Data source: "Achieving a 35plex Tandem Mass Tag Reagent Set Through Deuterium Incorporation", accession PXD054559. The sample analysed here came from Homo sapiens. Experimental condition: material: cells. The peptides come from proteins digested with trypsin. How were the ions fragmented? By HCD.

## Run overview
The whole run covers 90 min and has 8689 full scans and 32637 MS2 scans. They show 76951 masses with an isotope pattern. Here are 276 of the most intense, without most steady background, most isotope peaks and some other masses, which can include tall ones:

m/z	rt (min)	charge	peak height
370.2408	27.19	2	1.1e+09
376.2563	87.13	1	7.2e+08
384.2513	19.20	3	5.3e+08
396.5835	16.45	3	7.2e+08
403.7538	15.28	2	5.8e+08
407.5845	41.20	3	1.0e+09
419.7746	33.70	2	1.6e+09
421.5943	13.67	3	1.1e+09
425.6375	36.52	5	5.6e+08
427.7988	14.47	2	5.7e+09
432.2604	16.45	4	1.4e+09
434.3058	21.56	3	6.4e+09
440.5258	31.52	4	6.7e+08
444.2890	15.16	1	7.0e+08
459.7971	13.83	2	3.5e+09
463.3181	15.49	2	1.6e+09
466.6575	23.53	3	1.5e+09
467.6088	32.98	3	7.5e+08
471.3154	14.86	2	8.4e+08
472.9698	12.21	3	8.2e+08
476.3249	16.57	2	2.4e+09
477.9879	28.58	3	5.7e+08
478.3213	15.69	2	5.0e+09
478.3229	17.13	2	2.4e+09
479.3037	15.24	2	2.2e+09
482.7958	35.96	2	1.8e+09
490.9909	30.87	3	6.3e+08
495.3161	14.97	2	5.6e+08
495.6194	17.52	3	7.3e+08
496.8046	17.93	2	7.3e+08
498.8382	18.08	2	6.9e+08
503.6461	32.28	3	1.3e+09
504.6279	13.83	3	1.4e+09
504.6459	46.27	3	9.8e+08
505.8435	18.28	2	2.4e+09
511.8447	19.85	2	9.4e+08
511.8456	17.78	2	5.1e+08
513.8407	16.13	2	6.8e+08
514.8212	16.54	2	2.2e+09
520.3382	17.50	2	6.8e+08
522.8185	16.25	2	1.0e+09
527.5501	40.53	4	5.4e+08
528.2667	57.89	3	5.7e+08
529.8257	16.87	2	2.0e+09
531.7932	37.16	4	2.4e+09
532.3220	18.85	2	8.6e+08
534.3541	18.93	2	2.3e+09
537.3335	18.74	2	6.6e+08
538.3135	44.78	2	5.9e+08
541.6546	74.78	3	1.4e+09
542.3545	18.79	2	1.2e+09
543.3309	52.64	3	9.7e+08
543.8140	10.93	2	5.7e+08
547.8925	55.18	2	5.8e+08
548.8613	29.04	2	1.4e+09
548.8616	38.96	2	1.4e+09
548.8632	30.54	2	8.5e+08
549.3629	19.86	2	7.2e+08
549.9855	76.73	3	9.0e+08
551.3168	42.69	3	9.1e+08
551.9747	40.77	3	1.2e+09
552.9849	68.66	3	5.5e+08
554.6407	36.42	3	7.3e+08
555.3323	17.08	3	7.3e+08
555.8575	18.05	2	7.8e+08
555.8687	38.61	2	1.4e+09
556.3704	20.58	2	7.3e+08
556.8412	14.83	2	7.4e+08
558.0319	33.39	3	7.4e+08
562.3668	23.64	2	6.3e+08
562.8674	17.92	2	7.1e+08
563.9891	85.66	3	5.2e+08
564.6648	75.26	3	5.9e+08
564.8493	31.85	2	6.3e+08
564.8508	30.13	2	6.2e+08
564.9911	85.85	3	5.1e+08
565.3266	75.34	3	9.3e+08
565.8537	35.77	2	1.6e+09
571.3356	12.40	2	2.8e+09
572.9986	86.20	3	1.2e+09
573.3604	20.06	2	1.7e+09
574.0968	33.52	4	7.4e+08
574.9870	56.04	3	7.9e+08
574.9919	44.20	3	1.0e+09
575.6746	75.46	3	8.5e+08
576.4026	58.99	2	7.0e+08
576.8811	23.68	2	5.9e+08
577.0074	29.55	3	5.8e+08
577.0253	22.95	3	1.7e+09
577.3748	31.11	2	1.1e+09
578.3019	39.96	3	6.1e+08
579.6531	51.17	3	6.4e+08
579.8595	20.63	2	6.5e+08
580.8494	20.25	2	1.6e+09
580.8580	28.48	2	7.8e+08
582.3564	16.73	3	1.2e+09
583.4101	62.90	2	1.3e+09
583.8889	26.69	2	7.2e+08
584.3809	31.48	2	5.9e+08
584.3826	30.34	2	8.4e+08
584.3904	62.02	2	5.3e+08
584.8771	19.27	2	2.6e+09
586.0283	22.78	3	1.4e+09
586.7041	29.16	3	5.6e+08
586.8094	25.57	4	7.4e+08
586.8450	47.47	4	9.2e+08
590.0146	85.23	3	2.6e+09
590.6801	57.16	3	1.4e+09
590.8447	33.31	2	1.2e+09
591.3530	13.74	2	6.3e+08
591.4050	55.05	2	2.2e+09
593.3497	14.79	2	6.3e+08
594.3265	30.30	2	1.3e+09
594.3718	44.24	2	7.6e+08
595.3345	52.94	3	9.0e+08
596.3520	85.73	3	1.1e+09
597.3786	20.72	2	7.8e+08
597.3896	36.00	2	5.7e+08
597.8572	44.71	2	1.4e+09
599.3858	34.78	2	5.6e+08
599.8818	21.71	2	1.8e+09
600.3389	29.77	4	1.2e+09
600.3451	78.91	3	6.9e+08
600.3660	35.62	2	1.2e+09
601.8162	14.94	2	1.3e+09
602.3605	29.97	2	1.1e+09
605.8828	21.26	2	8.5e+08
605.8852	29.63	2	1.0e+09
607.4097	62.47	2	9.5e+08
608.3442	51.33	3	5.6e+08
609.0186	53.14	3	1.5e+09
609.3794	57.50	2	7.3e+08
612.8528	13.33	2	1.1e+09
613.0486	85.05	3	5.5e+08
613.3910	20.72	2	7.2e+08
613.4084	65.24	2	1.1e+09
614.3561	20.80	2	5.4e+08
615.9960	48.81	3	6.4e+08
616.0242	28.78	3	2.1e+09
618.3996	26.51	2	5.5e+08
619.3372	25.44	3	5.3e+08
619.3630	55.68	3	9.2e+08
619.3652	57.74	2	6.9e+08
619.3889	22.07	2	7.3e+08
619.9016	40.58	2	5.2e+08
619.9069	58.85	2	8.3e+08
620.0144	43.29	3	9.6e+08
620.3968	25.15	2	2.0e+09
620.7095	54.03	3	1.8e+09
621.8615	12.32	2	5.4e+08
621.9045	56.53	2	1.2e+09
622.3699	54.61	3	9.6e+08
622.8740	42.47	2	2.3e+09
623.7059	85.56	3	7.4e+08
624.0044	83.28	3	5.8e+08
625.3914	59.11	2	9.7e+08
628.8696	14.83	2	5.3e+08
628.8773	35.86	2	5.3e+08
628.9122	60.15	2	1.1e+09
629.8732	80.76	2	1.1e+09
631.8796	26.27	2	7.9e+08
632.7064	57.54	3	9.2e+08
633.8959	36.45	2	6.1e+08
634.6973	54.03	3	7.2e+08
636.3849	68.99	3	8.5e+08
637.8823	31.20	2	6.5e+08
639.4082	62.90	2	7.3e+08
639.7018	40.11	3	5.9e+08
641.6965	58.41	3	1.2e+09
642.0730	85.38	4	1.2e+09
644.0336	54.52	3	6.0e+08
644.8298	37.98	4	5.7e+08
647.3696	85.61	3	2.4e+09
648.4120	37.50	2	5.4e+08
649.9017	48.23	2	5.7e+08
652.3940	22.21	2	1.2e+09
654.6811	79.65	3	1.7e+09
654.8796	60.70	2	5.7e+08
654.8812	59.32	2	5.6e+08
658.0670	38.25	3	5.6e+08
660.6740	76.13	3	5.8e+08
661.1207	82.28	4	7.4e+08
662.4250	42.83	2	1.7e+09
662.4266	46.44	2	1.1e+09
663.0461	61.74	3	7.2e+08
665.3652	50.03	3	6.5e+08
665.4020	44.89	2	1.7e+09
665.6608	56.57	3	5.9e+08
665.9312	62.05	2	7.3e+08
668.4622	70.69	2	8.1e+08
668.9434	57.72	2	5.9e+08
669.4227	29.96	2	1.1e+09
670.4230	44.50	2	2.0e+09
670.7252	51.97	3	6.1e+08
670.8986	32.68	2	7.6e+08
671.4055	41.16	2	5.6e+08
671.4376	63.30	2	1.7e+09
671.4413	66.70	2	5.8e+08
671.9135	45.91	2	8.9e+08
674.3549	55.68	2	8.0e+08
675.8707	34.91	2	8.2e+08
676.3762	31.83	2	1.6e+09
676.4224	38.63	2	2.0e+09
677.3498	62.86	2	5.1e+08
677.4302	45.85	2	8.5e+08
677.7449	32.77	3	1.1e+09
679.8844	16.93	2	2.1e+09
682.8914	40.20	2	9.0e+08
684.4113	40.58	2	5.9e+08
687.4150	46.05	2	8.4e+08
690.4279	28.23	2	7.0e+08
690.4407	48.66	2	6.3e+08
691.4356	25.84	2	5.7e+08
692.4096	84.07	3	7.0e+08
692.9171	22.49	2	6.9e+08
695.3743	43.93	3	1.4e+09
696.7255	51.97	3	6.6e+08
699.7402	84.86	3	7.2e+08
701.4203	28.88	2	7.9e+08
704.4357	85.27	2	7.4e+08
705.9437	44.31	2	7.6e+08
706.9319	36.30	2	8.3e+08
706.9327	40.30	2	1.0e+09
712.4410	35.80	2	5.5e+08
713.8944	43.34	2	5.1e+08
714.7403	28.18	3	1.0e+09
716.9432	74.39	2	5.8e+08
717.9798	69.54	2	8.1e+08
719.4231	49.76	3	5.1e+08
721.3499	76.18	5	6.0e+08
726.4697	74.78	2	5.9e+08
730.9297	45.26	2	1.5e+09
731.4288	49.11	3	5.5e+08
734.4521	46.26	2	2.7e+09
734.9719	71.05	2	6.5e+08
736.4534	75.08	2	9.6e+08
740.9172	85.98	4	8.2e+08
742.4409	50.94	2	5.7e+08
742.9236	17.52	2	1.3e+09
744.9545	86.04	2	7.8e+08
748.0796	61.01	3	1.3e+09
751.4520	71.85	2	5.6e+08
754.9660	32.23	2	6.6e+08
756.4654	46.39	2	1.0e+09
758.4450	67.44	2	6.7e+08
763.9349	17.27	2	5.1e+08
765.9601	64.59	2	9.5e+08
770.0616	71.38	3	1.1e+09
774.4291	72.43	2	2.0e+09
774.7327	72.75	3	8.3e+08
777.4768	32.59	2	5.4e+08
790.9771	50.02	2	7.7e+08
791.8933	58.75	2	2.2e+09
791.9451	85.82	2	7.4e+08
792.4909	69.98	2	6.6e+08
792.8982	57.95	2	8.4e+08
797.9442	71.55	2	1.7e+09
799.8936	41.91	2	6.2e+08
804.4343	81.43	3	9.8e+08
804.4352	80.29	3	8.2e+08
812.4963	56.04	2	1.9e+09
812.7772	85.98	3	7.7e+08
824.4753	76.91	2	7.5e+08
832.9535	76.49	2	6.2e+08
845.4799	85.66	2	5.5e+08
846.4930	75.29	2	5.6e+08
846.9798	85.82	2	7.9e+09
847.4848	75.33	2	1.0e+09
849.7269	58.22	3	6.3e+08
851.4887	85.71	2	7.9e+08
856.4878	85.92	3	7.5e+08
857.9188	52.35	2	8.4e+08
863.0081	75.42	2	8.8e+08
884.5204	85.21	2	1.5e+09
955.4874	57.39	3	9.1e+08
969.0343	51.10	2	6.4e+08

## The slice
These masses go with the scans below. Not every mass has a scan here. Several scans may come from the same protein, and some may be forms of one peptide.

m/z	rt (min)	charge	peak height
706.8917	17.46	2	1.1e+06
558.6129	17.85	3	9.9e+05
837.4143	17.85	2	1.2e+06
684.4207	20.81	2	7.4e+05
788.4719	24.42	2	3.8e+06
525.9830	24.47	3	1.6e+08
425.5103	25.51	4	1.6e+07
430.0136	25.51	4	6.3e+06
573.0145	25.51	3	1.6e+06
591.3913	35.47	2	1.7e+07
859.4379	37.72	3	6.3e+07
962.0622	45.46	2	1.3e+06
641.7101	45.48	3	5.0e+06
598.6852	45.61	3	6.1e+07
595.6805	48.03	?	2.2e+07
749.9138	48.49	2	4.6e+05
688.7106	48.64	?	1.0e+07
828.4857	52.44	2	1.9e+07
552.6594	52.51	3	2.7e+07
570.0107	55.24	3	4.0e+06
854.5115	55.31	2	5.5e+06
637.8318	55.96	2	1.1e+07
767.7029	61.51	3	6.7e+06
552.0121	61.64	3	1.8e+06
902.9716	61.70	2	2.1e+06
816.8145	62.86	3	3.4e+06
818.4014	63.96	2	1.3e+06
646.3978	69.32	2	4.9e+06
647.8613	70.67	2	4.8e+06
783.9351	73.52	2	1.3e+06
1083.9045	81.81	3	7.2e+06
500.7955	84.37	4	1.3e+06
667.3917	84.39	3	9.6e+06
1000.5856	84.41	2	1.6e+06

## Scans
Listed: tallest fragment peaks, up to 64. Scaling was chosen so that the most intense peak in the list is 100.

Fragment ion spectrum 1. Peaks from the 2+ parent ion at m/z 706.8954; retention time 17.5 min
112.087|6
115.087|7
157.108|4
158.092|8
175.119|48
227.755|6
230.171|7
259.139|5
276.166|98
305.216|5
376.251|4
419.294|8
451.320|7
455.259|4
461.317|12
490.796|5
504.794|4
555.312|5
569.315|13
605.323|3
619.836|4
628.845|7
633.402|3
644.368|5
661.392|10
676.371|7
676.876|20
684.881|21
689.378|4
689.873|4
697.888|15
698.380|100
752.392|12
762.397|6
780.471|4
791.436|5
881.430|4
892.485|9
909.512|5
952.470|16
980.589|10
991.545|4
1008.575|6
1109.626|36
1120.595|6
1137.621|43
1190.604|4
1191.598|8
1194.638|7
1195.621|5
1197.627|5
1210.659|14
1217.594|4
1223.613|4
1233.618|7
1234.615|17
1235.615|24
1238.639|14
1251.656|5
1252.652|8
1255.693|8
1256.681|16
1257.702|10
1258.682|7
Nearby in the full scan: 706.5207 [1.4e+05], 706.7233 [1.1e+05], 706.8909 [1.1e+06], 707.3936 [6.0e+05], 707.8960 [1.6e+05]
Interpretation: [TMTpro]-RAEFTVETR, probability 99%
Fragment ions:
- 175.119: y1 +R
- 276.166: y2 +T
- 605.323: y5 +TVE
- 752.392: y6 +F
- 881.430: y7 +E
- 952.470: y8 +A
- 461.317: b1 +[TMTpro]-R
- 661.392: b3 +AE
- 909.512: b5 +FT
- 455.259: b5^2
- 1008.575: b6 +V
- 504.794: b6^2
- 1137.621: b7 +E
- 569.315: b7^2
- 619.836: b8^2 +T
- 157.108: y1-18
- 158.092: y1-17
- 259.139: y2-17
- 644.368: b3-17
- 791.436: b4-17
- 892.485: b5-17
- 991.545: b6-17
- 1120.595: b7-17
- 633.402: a3
- 980.589: a6
- 1109.626: a7
- 697.888: prec-18^2
- 698.380: prec-17^2
- 112.087: immonium R-17
- 305.216: tag ion

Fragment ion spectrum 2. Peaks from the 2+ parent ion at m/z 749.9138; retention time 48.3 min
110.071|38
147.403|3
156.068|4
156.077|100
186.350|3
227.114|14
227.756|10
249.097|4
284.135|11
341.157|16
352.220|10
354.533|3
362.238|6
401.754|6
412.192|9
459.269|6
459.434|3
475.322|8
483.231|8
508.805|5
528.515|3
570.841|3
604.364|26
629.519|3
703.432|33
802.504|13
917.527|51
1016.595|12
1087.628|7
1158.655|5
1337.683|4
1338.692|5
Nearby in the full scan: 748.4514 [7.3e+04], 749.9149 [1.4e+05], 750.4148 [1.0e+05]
Interpretation: [TMTpro]-GIEVVDVAAGGAH, probability 99%
Fragment ions:
- 156.077: y1 +H
- 227.114: y2 +A
- 284.135: y3 +G
- 341.157: y4 +G
- 412.192: y5 +A
- 483.231: y6 +A
- 362.238: b1 +[TMTpro]-G
- 475.322: b2 +I
- 604.364: b3 +E
- 703.432: b4 +V
- 802.504: b5 +V
- 917.527: b6 +D
- 1016.595: b7 +V
- 1087.628: b8 +A
- 110.071: immonium H

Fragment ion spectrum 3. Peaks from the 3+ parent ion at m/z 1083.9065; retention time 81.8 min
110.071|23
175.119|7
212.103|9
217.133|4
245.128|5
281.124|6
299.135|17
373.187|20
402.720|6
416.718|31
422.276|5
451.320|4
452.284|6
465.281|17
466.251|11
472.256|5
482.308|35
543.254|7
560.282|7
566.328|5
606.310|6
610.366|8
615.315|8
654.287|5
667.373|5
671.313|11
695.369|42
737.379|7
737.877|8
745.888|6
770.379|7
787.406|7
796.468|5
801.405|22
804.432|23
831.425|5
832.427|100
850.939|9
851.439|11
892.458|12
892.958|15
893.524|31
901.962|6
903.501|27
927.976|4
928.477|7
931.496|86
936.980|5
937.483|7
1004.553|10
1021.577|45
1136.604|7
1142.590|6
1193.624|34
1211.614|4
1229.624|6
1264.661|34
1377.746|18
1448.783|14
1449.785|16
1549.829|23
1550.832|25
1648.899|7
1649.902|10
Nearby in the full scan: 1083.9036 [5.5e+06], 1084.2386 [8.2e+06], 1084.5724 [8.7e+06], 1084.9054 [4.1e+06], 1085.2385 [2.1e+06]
Interpretation: [TMTpro]-FGGEHVPNSPFQVTALAGDQPSVQPPLR, probability 99%
Fragment ions:
- 175.119: y1 +R
- 482.308: y4 +PPL
- 610.366: y5 +Q
- 796.468: y7 +SV
- 893.524: y8 +P
- 1021.577: y9 +Q
- 1136.604: y10 +D
- 1193.624: y11 +G
- 1264.661: y12 +A
- 1377.746: y13 +L
- 1448.783: y14 +A
- 1549.829: y15 +T
- 1648.899: y16 +V
- 452.284: b1 +[TMTpro]-F
- 566.328: b3 +GG
- 695.369: b4 +E
- 832.427: b5 +H
- 416.718: b5^2
- 931.496: b6 +V
- 466.251: b6^2
- 1142.590: b8 +PN
- 1229.624: b9 +S
- 615.315: b9^2
- 737.379: b11^2 +PF
- 801.405: b12^2 +Q
- 850.939: b13^2 +V
- 936.980: b15^2 +TA
- 465.281: y4-17
- 1004.553: y9-17
- 1211.614: b9-18
- 606.310: b9-18^2
- 892.458: b14-18^2
- 927.976: b15-18^2
- 928.477: b15-17^2
- 667.373: a4
- 804.432: a5
- 903.501: a6
- 212.103: internal-PN
- 217.133: internal-PF-28
- 245.128: internal-PF
- 281.124: internal-PNS-18
- 299.135: internal-PNS
- 373.187: internal-PFQ
- 472.256: internal-PFQV
- 543.254: internal-PNSPF
- 671.313: internal-PNSPFQ
- 110.071: immonium H
- 737.877: b11^2 13C
- 851.439: b13^2 13C
- 892.958: b14-18^2 13C
- 937.483: b15^2 13C
- 1449.785: y14 13C
- 1550.832: y15 13C
- 1649.902: y16 13C

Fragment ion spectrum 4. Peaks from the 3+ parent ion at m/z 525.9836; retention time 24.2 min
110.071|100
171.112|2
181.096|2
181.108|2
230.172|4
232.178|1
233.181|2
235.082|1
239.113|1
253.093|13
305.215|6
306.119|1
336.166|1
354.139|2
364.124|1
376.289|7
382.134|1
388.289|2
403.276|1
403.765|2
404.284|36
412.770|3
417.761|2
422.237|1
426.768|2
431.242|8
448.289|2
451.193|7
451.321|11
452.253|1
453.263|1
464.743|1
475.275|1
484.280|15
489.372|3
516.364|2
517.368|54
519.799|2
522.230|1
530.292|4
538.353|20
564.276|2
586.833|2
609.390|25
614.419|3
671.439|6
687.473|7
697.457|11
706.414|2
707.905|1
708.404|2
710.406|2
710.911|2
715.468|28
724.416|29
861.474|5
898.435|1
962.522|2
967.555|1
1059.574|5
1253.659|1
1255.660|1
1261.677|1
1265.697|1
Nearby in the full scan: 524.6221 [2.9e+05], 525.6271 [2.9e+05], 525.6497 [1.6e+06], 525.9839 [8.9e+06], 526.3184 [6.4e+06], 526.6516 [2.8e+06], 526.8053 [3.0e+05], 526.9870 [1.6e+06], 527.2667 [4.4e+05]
Interpretation: [TMTpro]-VLPTHDASK[TMTpro], probability 99%
Fragment ions:
- 451.321: y1 +K[TMTpro]
- 538.353: y2 +S
- 609.390: y3 +A
- 724.416: y4 +D
- 861.474: y5 +H
- 431.242: y5^2
- 962.522: y6 +T
- 1059.574: y7 +P
- 530.292: y7^2
- 586.833: y8^2 +L
- 404.284: b1 +[TMTpro]-V
- 517.368: b2 +L
- 614.419: b3 +P
- 715.468: b4 +T
- 426.768: b5^2 +H
- 967.555: b6 +D
- 484.280: b6^2
- 519.799: b7^2 +A
- 422.237: y5-18^2
- 697.457: b4-18
- 417.761: b5-18^2
- 475.275: b6-18^2
- 376.289: a1
- 489.372: a2
- 687.473: a4
- 239.113: internal-TH
- 253.093: internal-HD
- 336.166: internal-PTH
- 354.139: internal-THD
- 451.193: internal-PTHD
- 522.230: internal-PTHDA
- 110.071: immonium H
- 305.215: tag ion

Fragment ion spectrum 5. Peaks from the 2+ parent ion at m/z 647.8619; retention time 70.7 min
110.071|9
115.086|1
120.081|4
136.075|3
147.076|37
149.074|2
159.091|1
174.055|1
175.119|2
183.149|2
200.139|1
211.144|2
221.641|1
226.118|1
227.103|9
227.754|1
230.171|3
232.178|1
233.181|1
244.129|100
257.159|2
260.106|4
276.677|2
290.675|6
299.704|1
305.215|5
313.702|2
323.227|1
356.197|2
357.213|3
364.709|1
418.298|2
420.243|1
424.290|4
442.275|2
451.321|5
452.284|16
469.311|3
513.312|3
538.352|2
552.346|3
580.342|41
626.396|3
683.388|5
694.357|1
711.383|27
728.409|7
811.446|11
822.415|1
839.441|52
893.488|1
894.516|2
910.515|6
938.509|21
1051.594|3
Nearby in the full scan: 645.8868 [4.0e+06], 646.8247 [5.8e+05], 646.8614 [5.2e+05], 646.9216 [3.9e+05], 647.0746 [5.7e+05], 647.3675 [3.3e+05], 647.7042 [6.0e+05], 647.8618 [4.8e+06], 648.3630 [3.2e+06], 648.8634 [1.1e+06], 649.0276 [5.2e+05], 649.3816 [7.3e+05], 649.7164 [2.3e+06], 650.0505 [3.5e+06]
Interpretation: [TMTpro]-FQMQVLPQ, probability 99%
Fragment ions:
- 147.076: y1 +Q
- 244.129: y2 +P
- 357.213: y3 +L
- 452.284: b1 +[TMTpro]-F
- 580.342: b2 +Q
- 711.383: b3 +M
- 839.441: b4 +Q
- 938.509: b5 +V
- 1051.594: b6 +L
- 226.118: y2-18
- 227.103: y2-17
- 694.357: b3-17
- 822.415: b4-17
- 424.290: a1
- 552.346: a2
- 683.388: a3
- 811.446: a4
- 910.515: a5
- 183.149: internal-LP-28
- 211.144: internal-LP
- 260.106: internal-QM
- 120.081: immonium F
- 305.215: tag ion

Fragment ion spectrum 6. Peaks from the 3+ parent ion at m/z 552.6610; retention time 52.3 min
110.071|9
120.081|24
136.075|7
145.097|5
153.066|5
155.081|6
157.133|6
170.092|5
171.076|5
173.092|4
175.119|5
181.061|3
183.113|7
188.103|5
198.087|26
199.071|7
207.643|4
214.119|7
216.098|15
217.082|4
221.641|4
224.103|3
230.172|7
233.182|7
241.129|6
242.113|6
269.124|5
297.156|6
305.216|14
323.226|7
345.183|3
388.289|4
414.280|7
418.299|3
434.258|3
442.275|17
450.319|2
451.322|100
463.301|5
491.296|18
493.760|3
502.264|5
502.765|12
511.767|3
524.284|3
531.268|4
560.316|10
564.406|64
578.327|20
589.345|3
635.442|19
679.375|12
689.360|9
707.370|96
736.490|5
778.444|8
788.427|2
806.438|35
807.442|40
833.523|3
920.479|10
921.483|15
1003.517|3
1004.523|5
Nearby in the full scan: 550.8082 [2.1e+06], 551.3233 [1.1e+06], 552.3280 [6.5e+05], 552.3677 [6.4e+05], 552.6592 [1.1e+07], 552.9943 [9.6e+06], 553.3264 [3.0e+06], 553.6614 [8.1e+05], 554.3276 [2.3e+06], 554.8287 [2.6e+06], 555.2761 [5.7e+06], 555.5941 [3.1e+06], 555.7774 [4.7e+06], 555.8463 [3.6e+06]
Interpretation: [TMTpro]-WSEVNTAIK[TMTpro], probability 99%
Fragment ions:
- 451.322: y1 +K[TMTpro]
- 564.406: y2 +I
- 635.442: y3 +A
- 736.490: y4 +T
- 491.296: b1 +[TMTpro]-W
- 578.327: b2 +S
- 707.370: b3 +E
- 806.438: b4 +V
- 920.479: b5 +N
- 560.316: b2-18
- 689.360: b3-18
- 788.427: b4-18
- 1003.517: b6-18
- 463.301: a1
- 679.375: a3
- 778.444: a4
- 145.097: internal-TA-28
- 155.081: internal-TA-18
- 173.092: internal-TA
- 188.103: internal-NT-28
- 198.087: internal-NT-18
- 199.071: internal-SE-18
- 214.119: internal-VN
- 216.098: internal-NT
- 217.082: internal-SE
- 305.216: tag ion

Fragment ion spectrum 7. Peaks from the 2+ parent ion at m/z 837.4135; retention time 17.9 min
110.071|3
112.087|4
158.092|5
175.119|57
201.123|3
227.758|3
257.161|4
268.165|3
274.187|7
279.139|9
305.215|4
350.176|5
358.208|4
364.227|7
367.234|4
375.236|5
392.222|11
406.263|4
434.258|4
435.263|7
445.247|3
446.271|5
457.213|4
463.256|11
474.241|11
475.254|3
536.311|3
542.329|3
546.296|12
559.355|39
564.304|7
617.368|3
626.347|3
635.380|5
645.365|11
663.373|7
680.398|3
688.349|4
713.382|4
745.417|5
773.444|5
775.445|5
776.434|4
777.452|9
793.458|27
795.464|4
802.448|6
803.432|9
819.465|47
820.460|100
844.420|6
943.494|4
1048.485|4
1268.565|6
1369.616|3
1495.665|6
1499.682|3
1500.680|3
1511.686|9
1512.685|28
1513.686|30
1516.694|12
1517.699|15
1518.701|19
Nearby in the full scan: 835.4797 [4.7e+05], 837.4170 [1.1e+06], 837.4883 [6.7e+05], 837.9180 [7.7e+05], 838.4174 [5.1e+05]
Interpretation: [TMTpro]-TGYSMVQENGQR, probability 99%
Fragment ions:
- 175.119: y1 +R
- 474.241: y4 +NGQ
- 1048.485: y9
- 1268.565: y11 +GY
- 406.263: b1 +[TMTpro]-T
- 626.347: b3 +GY
- 713.382: b4 +S
- 844.420: b5 +M
- 943.494: b6 +V
- 158.092: y1-17
- 457.213: y4-17
- 112.087: immonium R-17
- 305.215: tag ion

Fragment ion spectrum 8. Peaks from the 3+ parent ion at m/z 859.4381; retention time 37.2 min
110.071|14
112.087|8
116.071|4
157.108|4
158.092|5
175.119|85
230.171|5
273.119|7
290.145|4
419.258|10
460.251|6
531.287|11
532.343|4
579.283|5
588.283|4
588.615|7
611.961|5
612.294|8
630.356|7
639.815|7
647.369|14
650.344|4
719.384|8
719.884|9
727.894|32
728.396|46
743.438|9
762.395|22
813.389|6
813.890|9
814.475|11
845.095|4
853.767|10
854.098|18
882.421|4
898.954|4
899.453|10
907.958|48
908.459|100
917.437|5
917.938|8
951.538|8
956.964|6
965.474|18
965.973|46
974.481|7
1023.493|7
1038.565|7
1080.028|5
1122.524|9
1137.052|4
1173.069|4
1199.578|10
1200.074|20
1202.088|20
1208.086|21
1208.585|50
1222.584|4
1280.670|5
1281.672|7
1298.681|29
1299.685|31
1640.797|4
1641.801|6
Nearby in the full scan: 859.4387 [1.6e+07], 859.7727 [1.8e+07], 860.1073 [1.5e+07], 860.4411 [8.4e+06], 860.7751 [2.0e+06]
Interpretation: [TMTpro]-NIDDGTSDRPYSHALVAGIDR, probability 99%
Fragment ions:
- 175.119: y1 +R
- 290.145: y2 +D
- 460.251: y4 +GI
- 531.287: y5 +A
- 630.356: y6 +V
- 743.438: y7 +L
- 814.475: y8 +A
- 951.538: y9 +H
- 1038.565: y10 +S
- 1298.681: y12 +PY
- 727.894: y13^2 +R
- 907.958: y17^2
- 965.474: y18^2 +D
- 419.258: b1 +[TMTpro]-N
- 532.343: b2 +I
- 647.369: b3 +D
- 762.395: b4 +D
- 1122.524: b8
- 639.815: b9^2 +R
- 813.389: b12^2 +PYS
- 917.437: b14^2 +HA
- 157.108: y1-18
- 158.092: y1-17
- 273.119: y2-17
- 1280.670: y12-18
- 719.384: y13-17^2
- 898.954: y17-18^2
- 899.453: y17-17^2
- 956.964: y18-17^2
- 853.767: prec-17^3
- 110.071: immonium H
- 112.087: immonium R-17
- 719.884: y13-17^2 13C
- 728.396: y13^2 13C
- 813.890: b12^2 13C
- 854.098: prec-17^3 13C
- 908.459: y17^2 13C
- 917.938: b14^2 13C
- 1281.672: y12-18 13C
- 1299.685: y12 13C

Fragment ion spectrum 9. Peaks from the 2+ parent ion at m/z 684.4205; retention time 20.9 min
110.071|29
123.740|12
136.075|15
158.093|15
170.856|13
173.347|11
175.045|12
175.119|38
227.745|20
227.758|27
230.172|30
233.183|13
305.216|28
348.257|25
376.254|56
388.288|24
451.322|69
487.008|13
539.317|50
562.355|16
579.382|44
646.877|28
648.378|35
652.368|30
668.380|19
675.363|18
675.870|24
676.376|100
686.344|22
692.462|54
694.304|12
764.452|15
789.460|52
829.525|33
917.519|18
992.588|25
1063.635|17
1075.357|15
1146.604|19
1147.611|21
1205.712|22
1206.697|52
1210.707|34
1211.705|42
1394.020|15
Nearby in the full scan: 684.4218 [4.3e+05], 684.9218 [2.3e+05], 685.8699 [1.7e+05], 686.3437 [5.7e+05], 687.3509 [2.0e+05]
Interpretation: [TMTpro]-AYHAGLK[TMTpro], probability 85% / anything else, probability 15%
Fragment ions:
- 451.322: y1 +K[TMTpro]
- 692.462: y4 +AGL
- 829.525: y5 +H
- 992.588: y6 +Y
- 376.254: b1 +[TMTpro]-A
- 539.317: b2 +Y
- 676.376: b3 +H
- 917.519: b6 +AGL
- 348.257: a1
- 648.378: a3
- 110.071: immonium H
- 136.075: immonium Y
- 305.216: tag ion

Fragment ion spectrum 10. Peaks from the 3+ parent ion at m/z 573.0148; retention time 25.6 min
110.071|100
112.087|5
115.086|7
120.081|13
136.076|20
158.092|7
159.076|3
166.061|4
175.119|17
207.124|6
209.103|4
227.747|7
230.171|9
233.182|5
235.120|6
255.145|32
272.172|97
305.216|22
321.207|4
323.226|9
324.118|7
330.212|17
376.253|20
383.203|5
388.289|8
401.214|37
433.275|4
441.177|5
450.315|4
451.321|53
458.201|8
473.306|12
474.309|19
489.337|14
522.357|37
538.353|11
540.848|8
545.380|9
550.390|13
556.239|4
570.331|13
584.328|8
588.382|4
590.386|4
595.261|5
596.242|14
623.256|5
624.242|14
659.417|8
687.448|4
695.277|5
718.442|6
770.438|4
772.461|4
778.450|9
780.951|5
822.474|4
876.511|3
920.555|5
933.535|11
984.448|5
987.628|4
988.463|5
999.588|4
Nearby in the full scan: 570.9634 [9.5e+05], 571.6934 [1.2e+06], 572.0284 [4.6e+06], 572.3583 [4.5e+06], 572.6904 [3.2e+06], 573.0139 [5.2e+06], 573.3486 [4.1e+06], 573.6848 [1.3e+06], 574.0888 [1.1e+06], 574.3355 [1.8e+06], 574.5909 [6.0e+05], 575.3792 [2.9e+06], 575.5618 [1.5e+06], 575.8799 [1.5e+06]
Interpretation: [TMTpro]-ALTQTGGPHVK[TMTpro], probability 99%
Fragment ions:
- 451.321: y1 +K[TMTpro]
- 550.390: y2 +V
- 687.448: y3 +H
- 999.588: y7
- 376.253: b1 +[TMTpro]-A
- 489.337: b2 +L
- 590.386: b3 +T
- 718.442: b4 +Q
- 876.511: b6 +TG
- 933.535: b7 +G
- 584.328: b9^2 +PH
- 110.071: immonium H
- 305.216: tag ion

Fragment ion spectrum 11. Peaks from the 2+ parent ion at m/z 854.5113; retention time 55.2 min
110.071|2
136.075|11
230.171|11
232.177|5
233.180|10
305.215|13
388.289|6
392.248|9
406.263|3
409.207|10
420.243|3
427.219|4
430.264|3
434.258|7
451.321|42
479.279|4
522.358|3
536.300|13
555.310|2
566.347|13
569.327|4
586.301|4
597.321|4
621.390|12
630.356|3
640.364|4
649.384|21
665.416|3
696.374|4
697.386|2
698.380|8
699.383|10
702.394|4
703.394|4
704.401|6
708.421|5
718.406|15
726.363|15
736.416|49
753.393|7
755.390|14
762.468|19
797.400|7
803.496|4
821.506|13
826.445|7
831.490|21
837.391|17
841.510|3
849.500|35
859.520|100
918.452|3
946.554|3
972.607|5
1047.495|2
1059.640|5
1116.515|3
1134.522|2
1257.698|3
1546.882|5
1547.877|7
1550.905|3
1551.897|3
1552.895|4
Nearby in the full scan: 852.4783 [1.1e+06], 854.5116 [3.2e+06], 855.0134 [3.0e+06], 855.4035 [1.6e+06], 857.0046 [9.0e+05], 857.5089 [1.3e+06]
Interpretation: [TMTpro]-SSGISLPPVDK[TMTpro], probability 99%
Fragment ions:
- 451.321: y1 +K[TMTpro]
- 566.347: y2 +D
- 665.416: y3 +V
- 762.468: y4 +P
- 859.520: y5 +P
- 430.264: y5^2
- 972.607: y6 +L
- 1059.640: y7 +S
- 392.248: b1 +[TMTpro]-S
- 479.279: b2 +S
- 536.300: b3 +G
- 649.384: b4 +I
- 736.416: b5 +S
- 849.500: b6 +L
- 946.554: b7 +P
- 1257.698: b10 +PVD
- 841.510: y5-18
- 718.406: b5-18
- 831.490: b6-18
- 621.390: a4
- 708.421: a5
- 821.506: a6
- 409.207: internal-PPVD
- 305.215: tag ion

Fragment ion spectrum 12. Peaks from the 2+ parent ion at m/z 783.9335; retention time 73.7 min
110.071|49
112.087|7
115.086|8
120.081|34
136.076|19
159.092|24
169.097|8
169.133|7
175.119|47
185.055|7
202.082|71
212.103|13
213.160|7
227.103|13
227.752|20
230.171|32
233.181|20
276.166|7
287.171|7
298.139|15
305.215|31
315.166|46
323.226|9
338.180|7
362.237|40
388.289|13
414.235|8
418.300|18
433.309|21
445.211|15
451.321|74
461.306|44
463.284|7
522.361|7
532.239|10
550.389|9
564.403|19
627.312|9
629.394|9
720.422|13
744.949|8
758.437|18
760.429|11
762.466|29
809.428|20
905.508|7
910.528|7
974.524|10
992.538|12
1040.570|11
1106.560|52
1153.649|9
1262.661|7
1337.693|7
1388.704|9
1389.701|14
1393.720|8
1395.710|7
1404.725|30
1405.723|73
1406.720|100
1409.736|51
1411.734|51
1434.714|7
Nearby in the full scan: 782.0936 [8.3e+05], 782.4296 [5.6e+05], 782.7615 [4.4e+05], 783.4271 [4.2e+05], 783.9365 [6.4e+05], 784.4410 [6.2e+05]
Interpretation: [TMTpro]-GVPAEFSIWTR, probability 99%
Fragment ions:
- 175.119: y1 +R
- 276.166: y2 +T
- 809.428: y6
- 1106.560: y9 +PAE
- 362.237: b1 +[TMTpro]-G
- 461.306: b2 +V
- 629.394: b4 +PA
- 758.437: b5 +E
- 905.508: b6 +F
- 992.538: b7 +S
- 974.524: b7-18
- 433.309: a2
- 298.139: internal-PAE
- 445.211: internal-PAEF
- 532.239: internal-PAEFS
- 112.087: immonium R-17
- 120.081: immonium F
- 159.092: immonium W
- 305.215: tag ion

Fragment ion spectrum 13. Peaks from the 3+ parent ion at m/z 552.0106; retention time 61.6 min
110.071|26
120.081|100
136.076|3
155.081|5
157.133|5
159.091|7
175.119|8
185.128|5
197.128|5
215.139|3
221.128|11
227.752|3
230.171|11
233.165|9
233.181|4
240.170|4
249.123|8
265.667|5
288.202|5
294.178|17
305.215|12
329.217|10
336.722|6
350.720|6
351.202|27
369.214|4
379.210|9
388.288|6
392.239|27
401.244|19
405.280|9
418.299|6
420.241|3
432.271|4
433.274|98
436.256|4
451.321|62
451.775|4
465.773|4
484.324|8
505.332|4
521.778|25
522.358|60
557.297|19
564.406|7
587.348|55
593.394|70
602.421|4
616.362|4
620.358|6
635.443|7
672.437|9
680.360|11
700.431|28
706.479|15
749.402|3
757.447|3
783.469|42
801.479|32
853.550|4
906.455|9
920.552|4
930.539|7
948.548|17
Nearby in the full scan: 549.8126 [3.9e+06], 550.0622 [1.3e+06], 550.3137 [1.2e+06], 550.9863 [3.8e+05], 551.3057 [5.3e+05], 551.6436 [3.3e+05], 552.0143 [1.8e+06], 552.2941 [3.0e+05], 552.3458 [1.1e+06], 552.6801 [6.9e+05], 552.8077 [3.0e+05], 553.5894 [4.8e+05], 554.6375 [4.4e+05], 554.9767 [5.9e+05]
Interpretation: [TMTpro]-QPGITFIAAK[TMTpro], probability 99%
Fragment ions:
- 451.321: y1 +K[TMTpro]
- 522.358: y2 +A
- 593.394: y3 +A
- 706.479: y4 +I
- 853.550: y5 +F
- 433.274: b1 +[TMTpro]-Q
- 587.348: b3 +PG
- 700.431: b4 +I
- 801.479: b5 +T
- 948.548: b6 +F
- 505.332: y2-17
- 783.469: b5-18
- 930.539: b6-18
- 405.280: a1
- 672.437: a4
- 920.552: a6
- 155.081: internal-PG
- 157.133: internal-IA-28
- 185.128: internal-IA
- 197.128: internal-IT-18
- 215.139: internal-IT
- 221.128: internal-TF-28
- 249.123: internal-TF
- 369.214: internal-PGIT
- 120.081: immonium F
- 305.215: tag ion

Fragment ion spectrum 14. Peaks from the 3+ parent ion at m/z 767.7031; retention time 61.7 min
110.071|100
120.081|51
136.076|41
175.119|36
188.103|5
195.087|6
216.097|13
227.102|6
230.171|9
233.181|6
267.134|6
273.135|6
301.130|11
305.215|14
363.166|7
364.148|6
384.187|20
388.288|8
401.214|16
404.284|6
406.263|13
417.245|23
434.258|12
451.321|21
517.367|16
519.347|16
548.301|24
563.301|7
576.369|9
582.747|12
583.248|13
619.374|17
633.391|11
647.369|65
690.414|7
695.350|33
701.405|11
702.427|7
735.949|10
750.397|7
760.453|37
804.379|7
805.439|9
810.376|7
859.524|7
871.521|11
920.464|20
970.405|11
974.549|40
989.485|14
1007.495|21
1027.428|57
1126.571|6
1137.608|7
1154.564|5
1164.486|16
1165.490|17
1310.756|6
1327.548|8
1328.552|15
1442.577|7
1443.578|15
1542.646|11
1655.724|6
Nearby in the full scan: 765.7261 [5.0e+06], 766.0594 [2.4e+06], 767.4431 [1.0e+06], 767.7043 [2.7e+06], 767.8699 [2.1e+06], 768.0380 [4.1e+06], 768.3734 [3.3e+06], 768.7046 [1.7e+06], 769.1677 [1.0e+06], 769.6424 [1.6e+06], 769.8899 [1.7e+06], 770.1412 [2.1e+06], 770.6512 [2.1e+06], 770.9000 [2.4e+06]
Interpretation: [TMTpro]-EGGVIVDYHGC[Carbamidomethyl]DFFPER, probability 99%
Fragment ions:
- 175.119: y1 +R
- 401.214: y3 +PE
- 695.350: y5 +FF
- 810.376: y6 +D
- 970.405: y7 +C[Carbamidomethyl]
- 1027.428: y8 +G
- 1164.486: y9 +H
- 582.747: y9^2
- 1327.548: y10 +Y
- 1442.577: y11 +D
- 434.258: b1 +[TMTpro]-E
- 548.301: b3 +GG
- 647.369: b4 +V
- 760.453: b5 +I
- 859.524: b6 +V
- 974.549: b7 +D
- 1137.608: b8 +Y
- 384.187: y3-17
- 406.263: a1
- 619.374: a4
- 195.087: internal-HG
- 227.102: internal-PE
- 273.135: internal-YH-28
- 301.130: internal-YH
- 110.071: immonium H
- 120.081: immonium F
- 136.076: immonium Y
- 305.215: tag ion
- 583.248: y9^2 13C
- 1165.490: y9 13C

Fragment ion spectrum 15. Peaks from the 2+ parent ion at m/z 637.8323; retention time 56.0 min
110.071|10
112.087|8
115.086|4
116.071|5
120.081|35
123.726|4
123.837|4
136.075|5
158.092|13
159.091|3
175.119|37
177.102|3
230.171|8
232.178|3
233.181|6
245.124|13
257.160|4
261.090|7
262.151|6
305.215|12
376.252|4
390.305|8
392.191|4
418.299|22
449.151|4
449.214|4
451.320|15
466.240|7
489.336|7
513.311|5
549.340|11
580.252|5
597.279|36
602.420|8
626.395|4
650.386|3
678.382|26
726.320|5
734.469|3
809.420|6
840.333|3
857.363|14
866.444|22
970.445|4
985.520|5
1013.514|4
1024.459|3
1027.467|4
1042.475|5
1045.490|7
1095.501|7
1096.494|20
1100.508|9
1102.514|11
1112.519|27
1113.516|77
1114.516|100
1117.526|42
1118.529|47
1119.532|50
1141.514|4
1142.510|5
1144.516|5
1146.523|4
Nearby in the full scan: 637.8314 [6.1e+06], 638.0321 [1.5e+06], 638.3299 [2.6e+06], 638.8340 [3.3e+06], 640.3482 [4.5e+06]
Interpretation: [TMTpro]-LMEMGFSR, probability 99%
Fragment ions:
- 175.119: y1 +R
- 262.151: y2 +S
- 466.240: y4 +GF
- 597.279: y5 +M
- 726.320: y6 +E
- 857.363: y7 +M
- 418.299: b1 +[TMTpro]-L
- 549.340: b2 +M
- 678.382: b3 +E
- 809.420: b4 +M
- 866.444: b5 +G
- 1013.514: b6 +F
- 158.092: y1-17
- 245.124: y2-17
- 392.191: y3-17
- 449.214: y4-17
- 580.252: y5-17
- 840.333: y7-17
- 390.305: a1
- 650.386: a3
- 985.520: a6
- 449.151: internal-MEMG
- 112.087: immonium R-17
- 120.081: immonium F
- 305.215: tag ion

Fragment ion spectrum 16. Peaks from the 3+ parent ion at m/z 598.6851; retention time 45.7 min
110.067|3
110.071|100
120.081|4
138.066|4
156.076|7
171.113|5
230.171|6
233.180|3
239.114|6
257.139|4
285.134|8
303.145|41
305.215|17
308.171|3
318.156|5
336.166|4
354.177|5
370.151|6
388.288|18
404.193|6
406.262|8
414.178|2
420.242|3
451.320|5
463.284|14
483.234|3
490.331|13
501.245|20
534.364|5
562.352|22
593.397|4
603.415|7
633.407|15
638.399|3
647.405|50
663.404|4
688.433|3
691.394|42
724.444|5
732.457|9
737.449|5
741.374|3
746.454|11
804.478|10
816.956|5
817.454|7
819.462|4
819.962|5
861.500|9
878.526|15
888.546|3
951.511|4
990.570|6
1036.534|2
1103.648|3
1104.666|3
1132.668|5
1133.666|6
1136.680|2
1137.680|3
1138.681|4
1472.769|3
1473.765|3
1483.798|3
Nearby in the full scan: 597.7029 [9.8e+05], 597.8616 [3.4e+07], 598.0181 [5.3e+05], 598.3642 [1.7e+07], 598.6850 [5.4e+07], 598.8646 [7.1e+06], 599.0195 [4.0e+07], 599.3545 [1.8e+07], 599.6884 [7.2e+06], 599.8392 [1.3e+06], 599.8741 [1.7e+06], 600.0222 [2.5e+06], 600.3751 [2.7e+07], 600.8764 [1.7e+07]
Interpretation: [TMTpro]-TGVELGK[TMTpro]PTHF, probability 99%
Fragment ions:
- 303.145: y2 +HF
- 404.193: y3 +T
- 501.245: y4 +P
- 990.570: y6 +GK[TMTpro]
- 1103.648: y7 +L
- 406.262: b1 +[TMTpro]-T
- 463.284: b2 +G
- 562.352: b3 +V
- 691.394: b4 +E
- 804.478: b5 +L
- 861.500: b6 +G
- 647.405: b7^2 +K[TMTpro]
- 746.454: b9^2 +PT
- 285.134: y2-18
- 483.234: y4-18
- 638.399: b7-18^2
- 737.449: b9-18^2
- 663.404: a4
- 171.113: internal-LG
- 239.114: internal-TH
- 318.156: internal-PTH-18
- 336.166: internal-PTH
- 490.331: internal-GK[TMTpro]
- 603.415: internal-LGK[TMTpro]
- 688.433: internal-GK[TMTpro]PT
- 732.457: internal-ELGK[TMTpro]
- 110.071: immonium H
- 120.081: immonium F
- 305.215: tag ion

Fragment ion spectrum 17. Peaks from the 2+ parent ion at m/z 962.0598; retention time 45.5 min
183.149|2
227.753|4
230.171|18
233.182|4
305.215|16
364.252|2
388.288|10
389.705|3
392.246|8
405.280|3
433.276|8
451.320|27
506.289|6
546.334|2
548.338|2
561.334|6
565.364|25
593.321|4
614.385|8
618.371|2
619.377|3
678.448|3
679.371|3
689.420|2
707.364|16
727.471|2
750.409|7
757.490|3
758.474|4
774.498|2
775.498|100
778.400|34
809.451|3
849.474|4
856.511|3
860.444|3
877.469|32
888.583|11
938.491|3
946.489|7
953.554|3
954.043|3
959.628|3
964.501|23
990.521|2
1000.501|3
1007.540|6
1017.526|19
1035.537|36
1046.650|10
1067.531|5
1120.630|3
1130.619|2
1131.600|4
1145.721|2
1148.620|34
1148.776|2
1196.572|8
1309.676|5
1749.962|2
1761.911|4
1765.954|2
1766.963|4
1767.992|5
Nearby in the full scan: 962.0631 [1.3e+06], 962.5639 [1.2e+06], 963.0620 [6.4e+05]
Interpretation: [TMTpro]-SNSNAVSAIPINK[TMTpro], probability 99%
Fragment ions:
- 451.320: y1 +K[TMTpro]
- 565.364: y2 +N
- 678.448: y3 +I
- 775.498: y4 +P
- 888.583: y5 +I
- 959.628: y6 +A
- 1046.650: y7 +S
- 1145.721: y8 +V
- 392.246: b1 +[TMTpro]-S
- 506.289: b2 +N
- 593.321: b3 +S
- 707.364: b4 +N
- 778.400: b5 +A
- 877.469: b6 +V
- 964.501: b7 +S
- 1035.537: b8 +A
- 1148.620: b9 +I
- 548.338: y2-17
- 757.490: y4-18
- 758.474: y4-17
- 860.444: b6-17
- 946.489: b7-18
- 1017.526: b8-18
- 1130.619: b9-18
- 1131.600: b9-17
- 364.252: a1
- 679.371: a4
- 750.409: a5
- 849.474: a6
- 1007.540: a8
- 1120.630: a9
- 953.554: prec-17^2
- 305.215: tag ion

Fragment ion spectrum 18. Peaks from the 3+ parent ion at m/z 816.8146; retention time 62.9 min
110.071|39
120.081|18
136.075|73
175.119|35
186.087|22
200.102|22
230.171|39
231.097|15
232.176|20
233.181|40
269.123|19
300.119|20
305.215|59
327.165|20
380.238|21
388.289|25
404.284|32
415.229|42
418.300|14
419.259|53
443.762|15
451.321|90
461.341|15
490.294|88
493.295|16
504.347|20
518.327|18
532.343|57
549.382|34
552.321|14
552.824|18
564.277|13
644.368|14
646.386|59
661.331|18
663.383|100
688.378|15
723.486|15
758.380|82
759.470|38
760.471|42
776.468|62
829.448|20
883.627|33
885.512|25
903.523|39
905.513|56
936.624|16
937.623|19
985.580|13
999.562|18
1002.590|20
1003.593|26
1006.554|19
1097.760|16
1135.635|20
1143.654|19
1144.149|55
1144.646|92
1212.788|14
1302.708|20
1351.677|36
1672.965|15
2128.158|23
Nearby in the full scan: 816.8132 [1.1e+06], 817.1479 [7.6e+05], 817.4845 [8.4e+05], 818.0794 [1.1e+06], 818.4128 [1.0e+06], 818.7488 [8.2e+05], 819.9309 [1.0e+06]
Interpretation: [TMTpro]-NLMIETTEDTIK[TMTpro]K[TMTpro], probability 99%
Fragment ions:
- 451.321: y1 +K[TMTpro]
- 883.627: y2 +K[TMTpro]
- 1097.760: y4 +TI
- 549.382: y4^2
- 1212.788: y5 +D
- 1672.965: y9
- 419.259: b1 +[TMTpro]-N
- 532.343: b2 +L
- 663.383: b3 +M
- 776.468: b4 +I
- 905.513: b5 +E
- 1006.554: b6 +T
- 1351.677: b9 +TED
- 999.562: b12^2 +TIK[TMTpro]
- 504.347: a2
- 305.215: tag ion

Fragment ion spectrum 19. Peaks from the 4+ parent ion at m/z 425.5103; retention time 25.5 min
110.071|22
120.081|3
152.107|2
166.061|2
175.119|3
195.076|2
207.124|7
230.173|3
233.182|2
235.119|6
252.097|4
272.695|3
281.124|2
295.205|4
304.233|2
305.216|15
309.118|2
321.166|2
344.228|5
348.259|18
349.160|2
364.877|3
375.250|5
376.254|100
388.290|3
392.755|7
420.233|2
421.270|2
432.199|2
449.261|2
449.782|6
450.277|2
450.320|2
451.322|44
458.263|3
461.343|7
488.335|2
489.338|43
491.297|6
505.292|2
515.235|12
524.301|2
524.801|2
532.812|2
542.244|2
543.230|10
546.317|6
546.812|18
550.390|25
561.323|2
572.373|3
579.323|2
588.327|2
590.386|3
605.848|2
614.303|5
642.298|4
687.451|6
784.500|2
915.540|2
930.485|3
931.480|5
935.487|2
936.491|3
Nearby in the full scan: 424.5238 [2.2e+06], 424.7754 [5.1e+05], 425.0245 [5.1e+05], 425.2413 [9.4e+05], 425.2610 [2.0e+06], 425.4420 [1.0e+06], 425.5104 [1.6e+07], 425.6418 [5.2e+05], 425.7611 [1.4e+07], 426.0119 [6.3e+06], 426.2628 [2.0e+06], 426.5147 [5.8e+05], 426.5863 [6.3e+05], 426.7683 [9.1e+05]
Against scan 10, the neutral mass is about 18.01 Da lighter. The peaks in common include scan 10's b1, b2, b3, y1, y2 and y3.
Interpretation: [TMTpro]-ALTQT[Dehydrated]GGPHVK[TMTpro], probability 90%
Fragment ions:
- 451.322: y1 +K[TMTpro]
- 550.390: y2 +V
- 687.451: y3 +H
- 344.228: y3^2
- 784.500: y4 +P
- 392.755: y4^2
- 421.270: y5^2 +G
- 449.782: y6^2 +G
- 491.297: y7^2 +T[Dehydrated]
- 605.848: y9^2 +TQ
- 376.254: b1 +[TMTpro]-A
- 489.338: b2 +L
- 590.386: b3 +T
- 546.317: y8-18^2
- 546.812: y8-17^2
- 572.373: b3-18
- 348.259: a1
- 461.343: a2
- 207.124: internal-PH-28
- 235.119: internal-PH
- 110.071: immonium H
- 305.216: tag ion

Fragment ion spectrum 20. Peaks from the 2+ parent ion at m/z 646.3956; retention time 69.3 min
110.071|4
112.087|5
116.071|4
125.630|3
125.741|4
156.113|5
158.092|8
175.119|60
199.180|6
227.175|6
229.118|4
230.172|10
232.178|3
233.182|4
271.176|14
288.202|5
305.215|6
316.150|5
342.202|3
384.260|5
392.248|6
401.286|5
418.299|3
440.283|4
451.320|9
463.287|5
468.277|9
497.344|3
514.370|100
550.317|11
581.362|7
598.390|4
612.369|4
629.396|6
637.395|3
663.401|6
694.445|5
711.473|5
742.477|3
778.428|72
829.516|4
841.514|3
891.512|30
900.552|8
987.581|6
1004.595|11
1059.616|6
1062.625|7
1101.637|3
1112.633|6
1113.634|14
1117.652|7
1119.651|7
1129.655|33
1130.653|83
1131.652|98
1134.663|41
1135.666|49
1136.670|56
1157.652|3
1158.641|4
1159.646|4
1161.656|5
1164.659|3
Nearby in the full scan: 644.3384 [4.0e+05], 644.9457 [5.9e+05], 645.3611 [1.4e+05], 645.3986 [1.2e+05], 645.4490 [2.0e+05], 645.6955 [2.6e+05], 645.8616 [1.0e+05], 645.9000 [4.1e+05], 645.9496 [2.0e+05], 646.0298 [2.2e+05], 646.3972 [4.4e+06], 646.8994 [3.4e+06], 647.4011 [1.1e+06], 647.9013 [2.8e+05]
Interpretation: [TMTpro]-SASLDLLLR, probability 90%
Fragment ions:
- 175.119: y1 +R
- 288.202: y2 +L
- 401.286: y3 +L
- 514.370: y4 +L
- 629.396: y5 +D
- 742.477: y6 +L
- 829.516: y7 +S
- 900.552: y8 +A
- 392.248: b1 +[TMTpro]-S
- 463.287: b2 +A
- 550.317: b3 +S
- 663.401: b4 +L
- 778.428: b5 +D
- 891.512: b6 +L
- 1004.595: b7 +L
- 158.092: y1-17
- 271.176: y2-17
- 384.260: y3-17
- 497.344: y4-17
- 612.369: y5-17
- 637.395: prec-18^2
- 199.180: internal-LL-28
- 227.175: internal-LL
- 229.118: internal-LD
- 316.150: internal-SLD
- 342.202: internal-LDL
- 112.087: immonium R-17
- 305.215: tag ion

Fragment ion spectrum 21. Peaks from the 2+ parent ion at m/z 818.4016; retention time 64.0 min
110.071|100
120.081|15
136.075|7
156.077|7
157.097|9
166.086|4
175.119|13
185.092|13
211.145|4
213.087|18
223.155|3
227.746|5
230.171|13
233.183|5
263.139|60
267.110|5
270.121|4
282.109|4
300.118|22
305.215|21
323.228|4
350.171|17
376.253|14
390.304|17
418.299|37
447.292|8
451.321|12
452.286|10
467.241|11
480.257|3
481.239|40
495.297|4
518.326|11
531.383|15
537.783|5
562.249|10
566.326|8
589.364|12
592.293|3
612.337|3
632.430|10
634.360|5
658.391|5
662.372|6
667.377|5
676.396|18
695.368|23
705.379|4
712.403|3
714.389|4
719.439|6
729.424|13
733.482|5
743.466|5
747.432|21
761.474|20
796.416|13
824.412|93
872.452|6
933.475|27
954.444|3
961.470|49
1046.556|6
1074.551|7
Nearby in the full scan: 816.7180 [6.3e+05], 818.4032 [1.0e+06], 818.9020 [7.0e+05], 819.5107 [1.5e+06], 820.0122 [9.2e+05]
Interpretation: [TMTpro]-FNEEHIPDSPF, probability 99%
Fragment ions:
- 166.086: y1 +F
- 263.139: y2 +P
- 350.171: y3 +S
- 562.249: y5 +PD
- 452.286: b1 +[TMTpro]-F
- 566.326: b2 +N
- 695.368: b3 +E
- 824.412: b4 +E
- 961.470: b5 +H
- 481.239: b5^2
- 1074.551: b6 +I
- 537.783: b6^2
- 667.377: a3
- 796.416: a4
- 933.475: a5
- 1046.556: a6
- 157.097: internal-SP-28
- 185.092: internal-SP
- 211.145: internal-IP
- 213.087: internal-PD
- 267.110: internal-EH
- 282.109: internal-PDS-18
- 300.118: internal-PDS
- 110.071: immonium H
- 120.081: immonium F
- 305.215: tag ion

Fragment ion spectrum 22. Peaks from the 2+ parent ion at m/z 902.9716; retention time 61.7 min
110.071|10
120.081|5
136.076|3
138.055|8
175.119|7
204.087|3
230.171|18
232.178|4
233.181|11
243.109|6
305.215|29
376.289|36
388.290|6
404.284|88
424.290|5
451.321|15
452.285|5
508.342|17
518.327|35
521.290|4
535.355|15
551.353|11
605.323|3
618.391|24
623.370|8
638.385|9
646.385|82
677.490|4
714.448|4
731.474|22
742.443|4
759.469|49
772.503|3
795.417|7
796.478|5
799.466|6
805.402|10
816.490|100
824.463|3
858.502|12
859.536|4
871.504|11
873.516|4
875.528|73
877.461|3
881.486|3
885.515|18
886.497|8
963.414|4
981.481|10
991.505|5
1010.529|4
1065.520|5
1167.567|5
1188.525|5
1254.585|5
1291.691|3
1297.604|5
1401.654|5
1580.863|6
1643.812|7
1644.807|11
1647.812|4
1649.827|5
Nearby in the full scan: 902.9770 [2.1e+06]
Interpretation: [TMTpro]-VFSWGEGDDGK[TMTpro], probability 99%
Fragment ions:
- 451.321: y1 +K[TMTpro]
- 508.342: y2 +G
- 623.370: y3 +D
- 795.417: y5 +GD
- 981.481: y7 +GE
- 1167.567: y8 +W
- 1254.585: y9 +S
- 1401.654: y10 +F
- 404.284: b1 +[TMTpro]-V
- 551.353: b2 +F
- 638.385: b3 +S
- 824.463: b4 +W
- 881.486: b5 +G
- 1010.529: b6 +E
- 1297.604: b9 +GDD
- 376.289: a1
- 120.081: immonium F
- 305.215: tag ion

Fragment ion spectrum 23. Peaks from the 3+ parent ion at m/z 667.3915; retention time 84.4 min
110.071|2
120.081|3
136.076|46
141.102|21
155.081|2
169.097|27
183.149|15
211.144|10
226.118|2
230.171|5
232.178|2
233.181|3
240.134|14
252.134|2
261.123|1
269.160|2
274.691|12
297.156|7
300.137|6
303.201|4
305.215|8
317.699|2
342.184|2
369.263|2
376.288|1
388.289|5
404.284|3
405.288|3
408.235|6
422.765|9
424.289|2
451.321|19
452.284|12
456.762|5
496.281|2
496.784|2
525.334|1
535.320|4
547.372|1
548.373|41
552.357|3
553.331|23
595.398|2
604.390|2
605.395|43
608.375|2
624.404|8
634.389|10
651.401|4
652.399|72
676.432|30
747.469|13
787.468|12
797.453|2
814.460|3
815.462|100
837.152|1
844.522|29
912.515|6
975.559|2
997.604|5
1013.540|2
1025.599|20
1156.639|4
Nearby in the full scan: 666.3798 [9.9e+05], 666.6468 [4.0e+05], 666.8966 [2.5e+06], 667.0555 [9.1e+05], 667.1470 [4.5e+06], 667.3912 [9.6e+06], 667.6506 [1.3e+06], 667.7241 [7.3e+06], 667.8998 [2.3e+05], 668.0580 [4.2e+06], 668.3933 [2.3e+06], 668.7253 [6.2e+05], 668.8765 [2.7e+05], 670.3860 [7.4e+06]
Interpretation: [TMTpro]-FTVYPIMPAAGPK[TMTpro], probability 99%
Fragment ions:
- 451.321: y1 +K[TMTpro]
- 548.373: y2 +P
- 274.691: y2^2
- 605.395: y3 +G
- 303.201: y3^2
- 676.432: y4 +A
- 747.469: y5 +A
- 844.522: y6 +P
- 422.765: y6^2
- 975.559: y7 +M
- 452.284: b1 +[TMTpro]-F
- 553.331: b2 +T
- 652.399: b3 +V
- 815.462: b4 +Y
- 912.515: b5 +P
- 1025.599: b6 +I
- 1156.639: b7 +M
- 535.320: b2-18
- 634.389: b3-18
- 797.453: b4-18
- 424.289: a1
- 525.334: a2
- 624.404: a3
- 787.468: a4
- 997.604: a6
- 141.102: internal-PA-28
- 155.081: internal-GP
- 169.097: internal-PA
- 183.149: internal-PI-28
- 211.144: internal-PI
- 226.118: internal-AGP
- 240.134: internal-PAA
- 261.123: internal-YP
- 297.156: internal-PAAG
- 300.137: internal-MPA
- 342.184: internal-PIM
- 120.081: immonium F
- 136.076: immonium Y
- 305.215: tag ion

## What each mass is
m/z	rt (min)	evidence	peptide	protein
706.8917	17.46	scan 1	[TMTpro]-RAEFTVETR	FLNA
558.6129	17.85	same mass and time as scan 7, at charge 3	[TMTpro]-TGYSMVQENGQR	RBM47
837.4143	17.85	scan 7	[TMTpro]-TGYSMVQENGQR	RBM47
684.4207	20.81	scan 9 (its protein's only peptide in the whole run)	[TMTpro]-AYHAGLK[TMTpro]	RECQL5 (rests on one peptide)
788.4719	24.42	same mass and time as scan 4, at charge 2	[TMTpro]-VLPTHDASK[TMTpro]	FLNA
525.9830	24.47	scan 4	[TMTpro]-VLPTHDASK[TMTpro]	FLNA
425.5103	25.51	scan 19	[TMTpro]-ALTQT[Dehydrated]GGPHVK[TMTpro]	FLNA
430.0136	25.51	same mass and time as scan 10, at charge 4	[TMTpro]-ALTQTGGPHVK[TMTpro]	FLNA
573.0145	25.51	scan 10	[TMTpro]-ALTQTGGPHVK[TMTpro]	FLNA
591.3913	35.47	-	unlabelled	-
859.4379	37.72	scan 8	[TMTpro]-NIDDGTSDRPYSHALVAGIDR	RPL27
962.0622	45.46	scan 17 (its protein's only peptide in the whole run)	[TMTpro]-SNSNAVSAIPINK[TMTpro]	TFAP2A (rests on one peptide)
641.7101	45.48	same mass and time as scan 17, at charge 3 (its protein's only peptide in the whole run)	[TMTpro]-SNSNAVSAIPINK[TMTpro]	TFAP2A (rests on one peptide)
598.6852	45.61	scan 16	[TMTpro]-TGVELGK[TMTpro]PTHF	FLNA
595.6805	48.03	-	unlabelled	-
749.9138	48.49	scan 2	[TMTpro]-GIEVVDVAAGGAH	HERC2
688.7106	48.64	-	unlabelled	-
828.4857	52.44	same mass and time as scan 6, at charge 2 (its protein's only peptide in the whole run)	[TMTpro]-WSEVNTAIK[TMTpro]	RPIA (rests on one peptide)
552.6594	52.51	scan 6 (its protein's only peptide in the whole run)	[TMTpro]-WSEVNTAIK[TMTpro]	RPIA (rests on one peptide)
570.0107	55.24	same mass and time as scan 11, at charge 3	[TMTpro]-SSGISLPPVDK[TMTpro]	HERC2
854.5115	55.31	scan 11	[TMTpro]-SSGISLPPVDK[TMTpro]	HERC2
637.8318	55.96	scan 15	[TMTpro]-LMEMGFSR	HERC2 (or a close relative)
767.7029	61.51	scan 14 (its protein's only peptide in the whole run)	[TMTpro]-EGGVIVDYHGC[Carbamidomethyl]DFFPER	AK6 (rests on one peptide)
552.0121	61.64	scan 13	[TMTpro]-QPGITFIAAK[TMTpro]	CTSD
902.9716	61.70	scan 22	[TMTpro]-VFSWGEGDDGK[TMTpro]	HERC2
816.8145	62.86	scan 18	[TMTpro]-NLMIETTEDTIK[TMTpro]K[TMTpro]	RBM47
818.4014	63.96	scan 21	[TMTpro]-FNEEHIPDSPF	FLNA
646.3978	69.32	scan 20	[TMTpro]-SASLDLLLR	HERC2
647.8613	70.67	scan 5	[TMTpro]-FQMQVLPQ	PPME1
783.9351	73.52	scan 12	[TMTpro]-GVPAEFSIWTR	FLNA (or a close relative)
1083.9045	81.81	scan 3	[TMTpro]-FGGEHVPNSPFQVTALAGDQPSVQPPLR	FLNA
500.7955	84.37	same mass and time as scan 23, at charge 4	[TMTpro]-FTVYPIMPAAGPK[TMTpro]	HERC2
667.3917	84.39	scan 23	[TMTpro]-FTVYPIMPAAGPK[TMTpro]	HERC2
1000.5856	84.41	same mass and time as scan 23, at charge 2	[TMTpro]-FTVYPIMPAAGPK[TMTpro]	HERC2

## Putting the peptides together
- Scans 1, 3, 4, 10, 12, 16, 19 and 21: 7 peptides of Filamin-A (FLNA, P21333). These scans cover residues 301-309, 885-895, 1284-1294, 1539-1547, 1726-1753, 2254-2264 and 2311-2321 of its 2647 residues. 1 of the peptides could also come from a close relative.
- Scans 2, 11, 15, 20, 22 and 23: 6 peptides of E3 ubiquitin-protein ligase HERC2 (HERC2, O95714). These scans cover residues 169-179, 1048-1056, 2465-2472, 3068-3078, 3704-3716 and 4090-4102 of its 4834 residues. 1 of the peptides could also come from a close relative.
- Scans 7 and 18: 2 peptides of RNA-binding protein 47 (RBM47, A0AV96). These scans cover residues 42-53 and 252-264 of its 593 residues.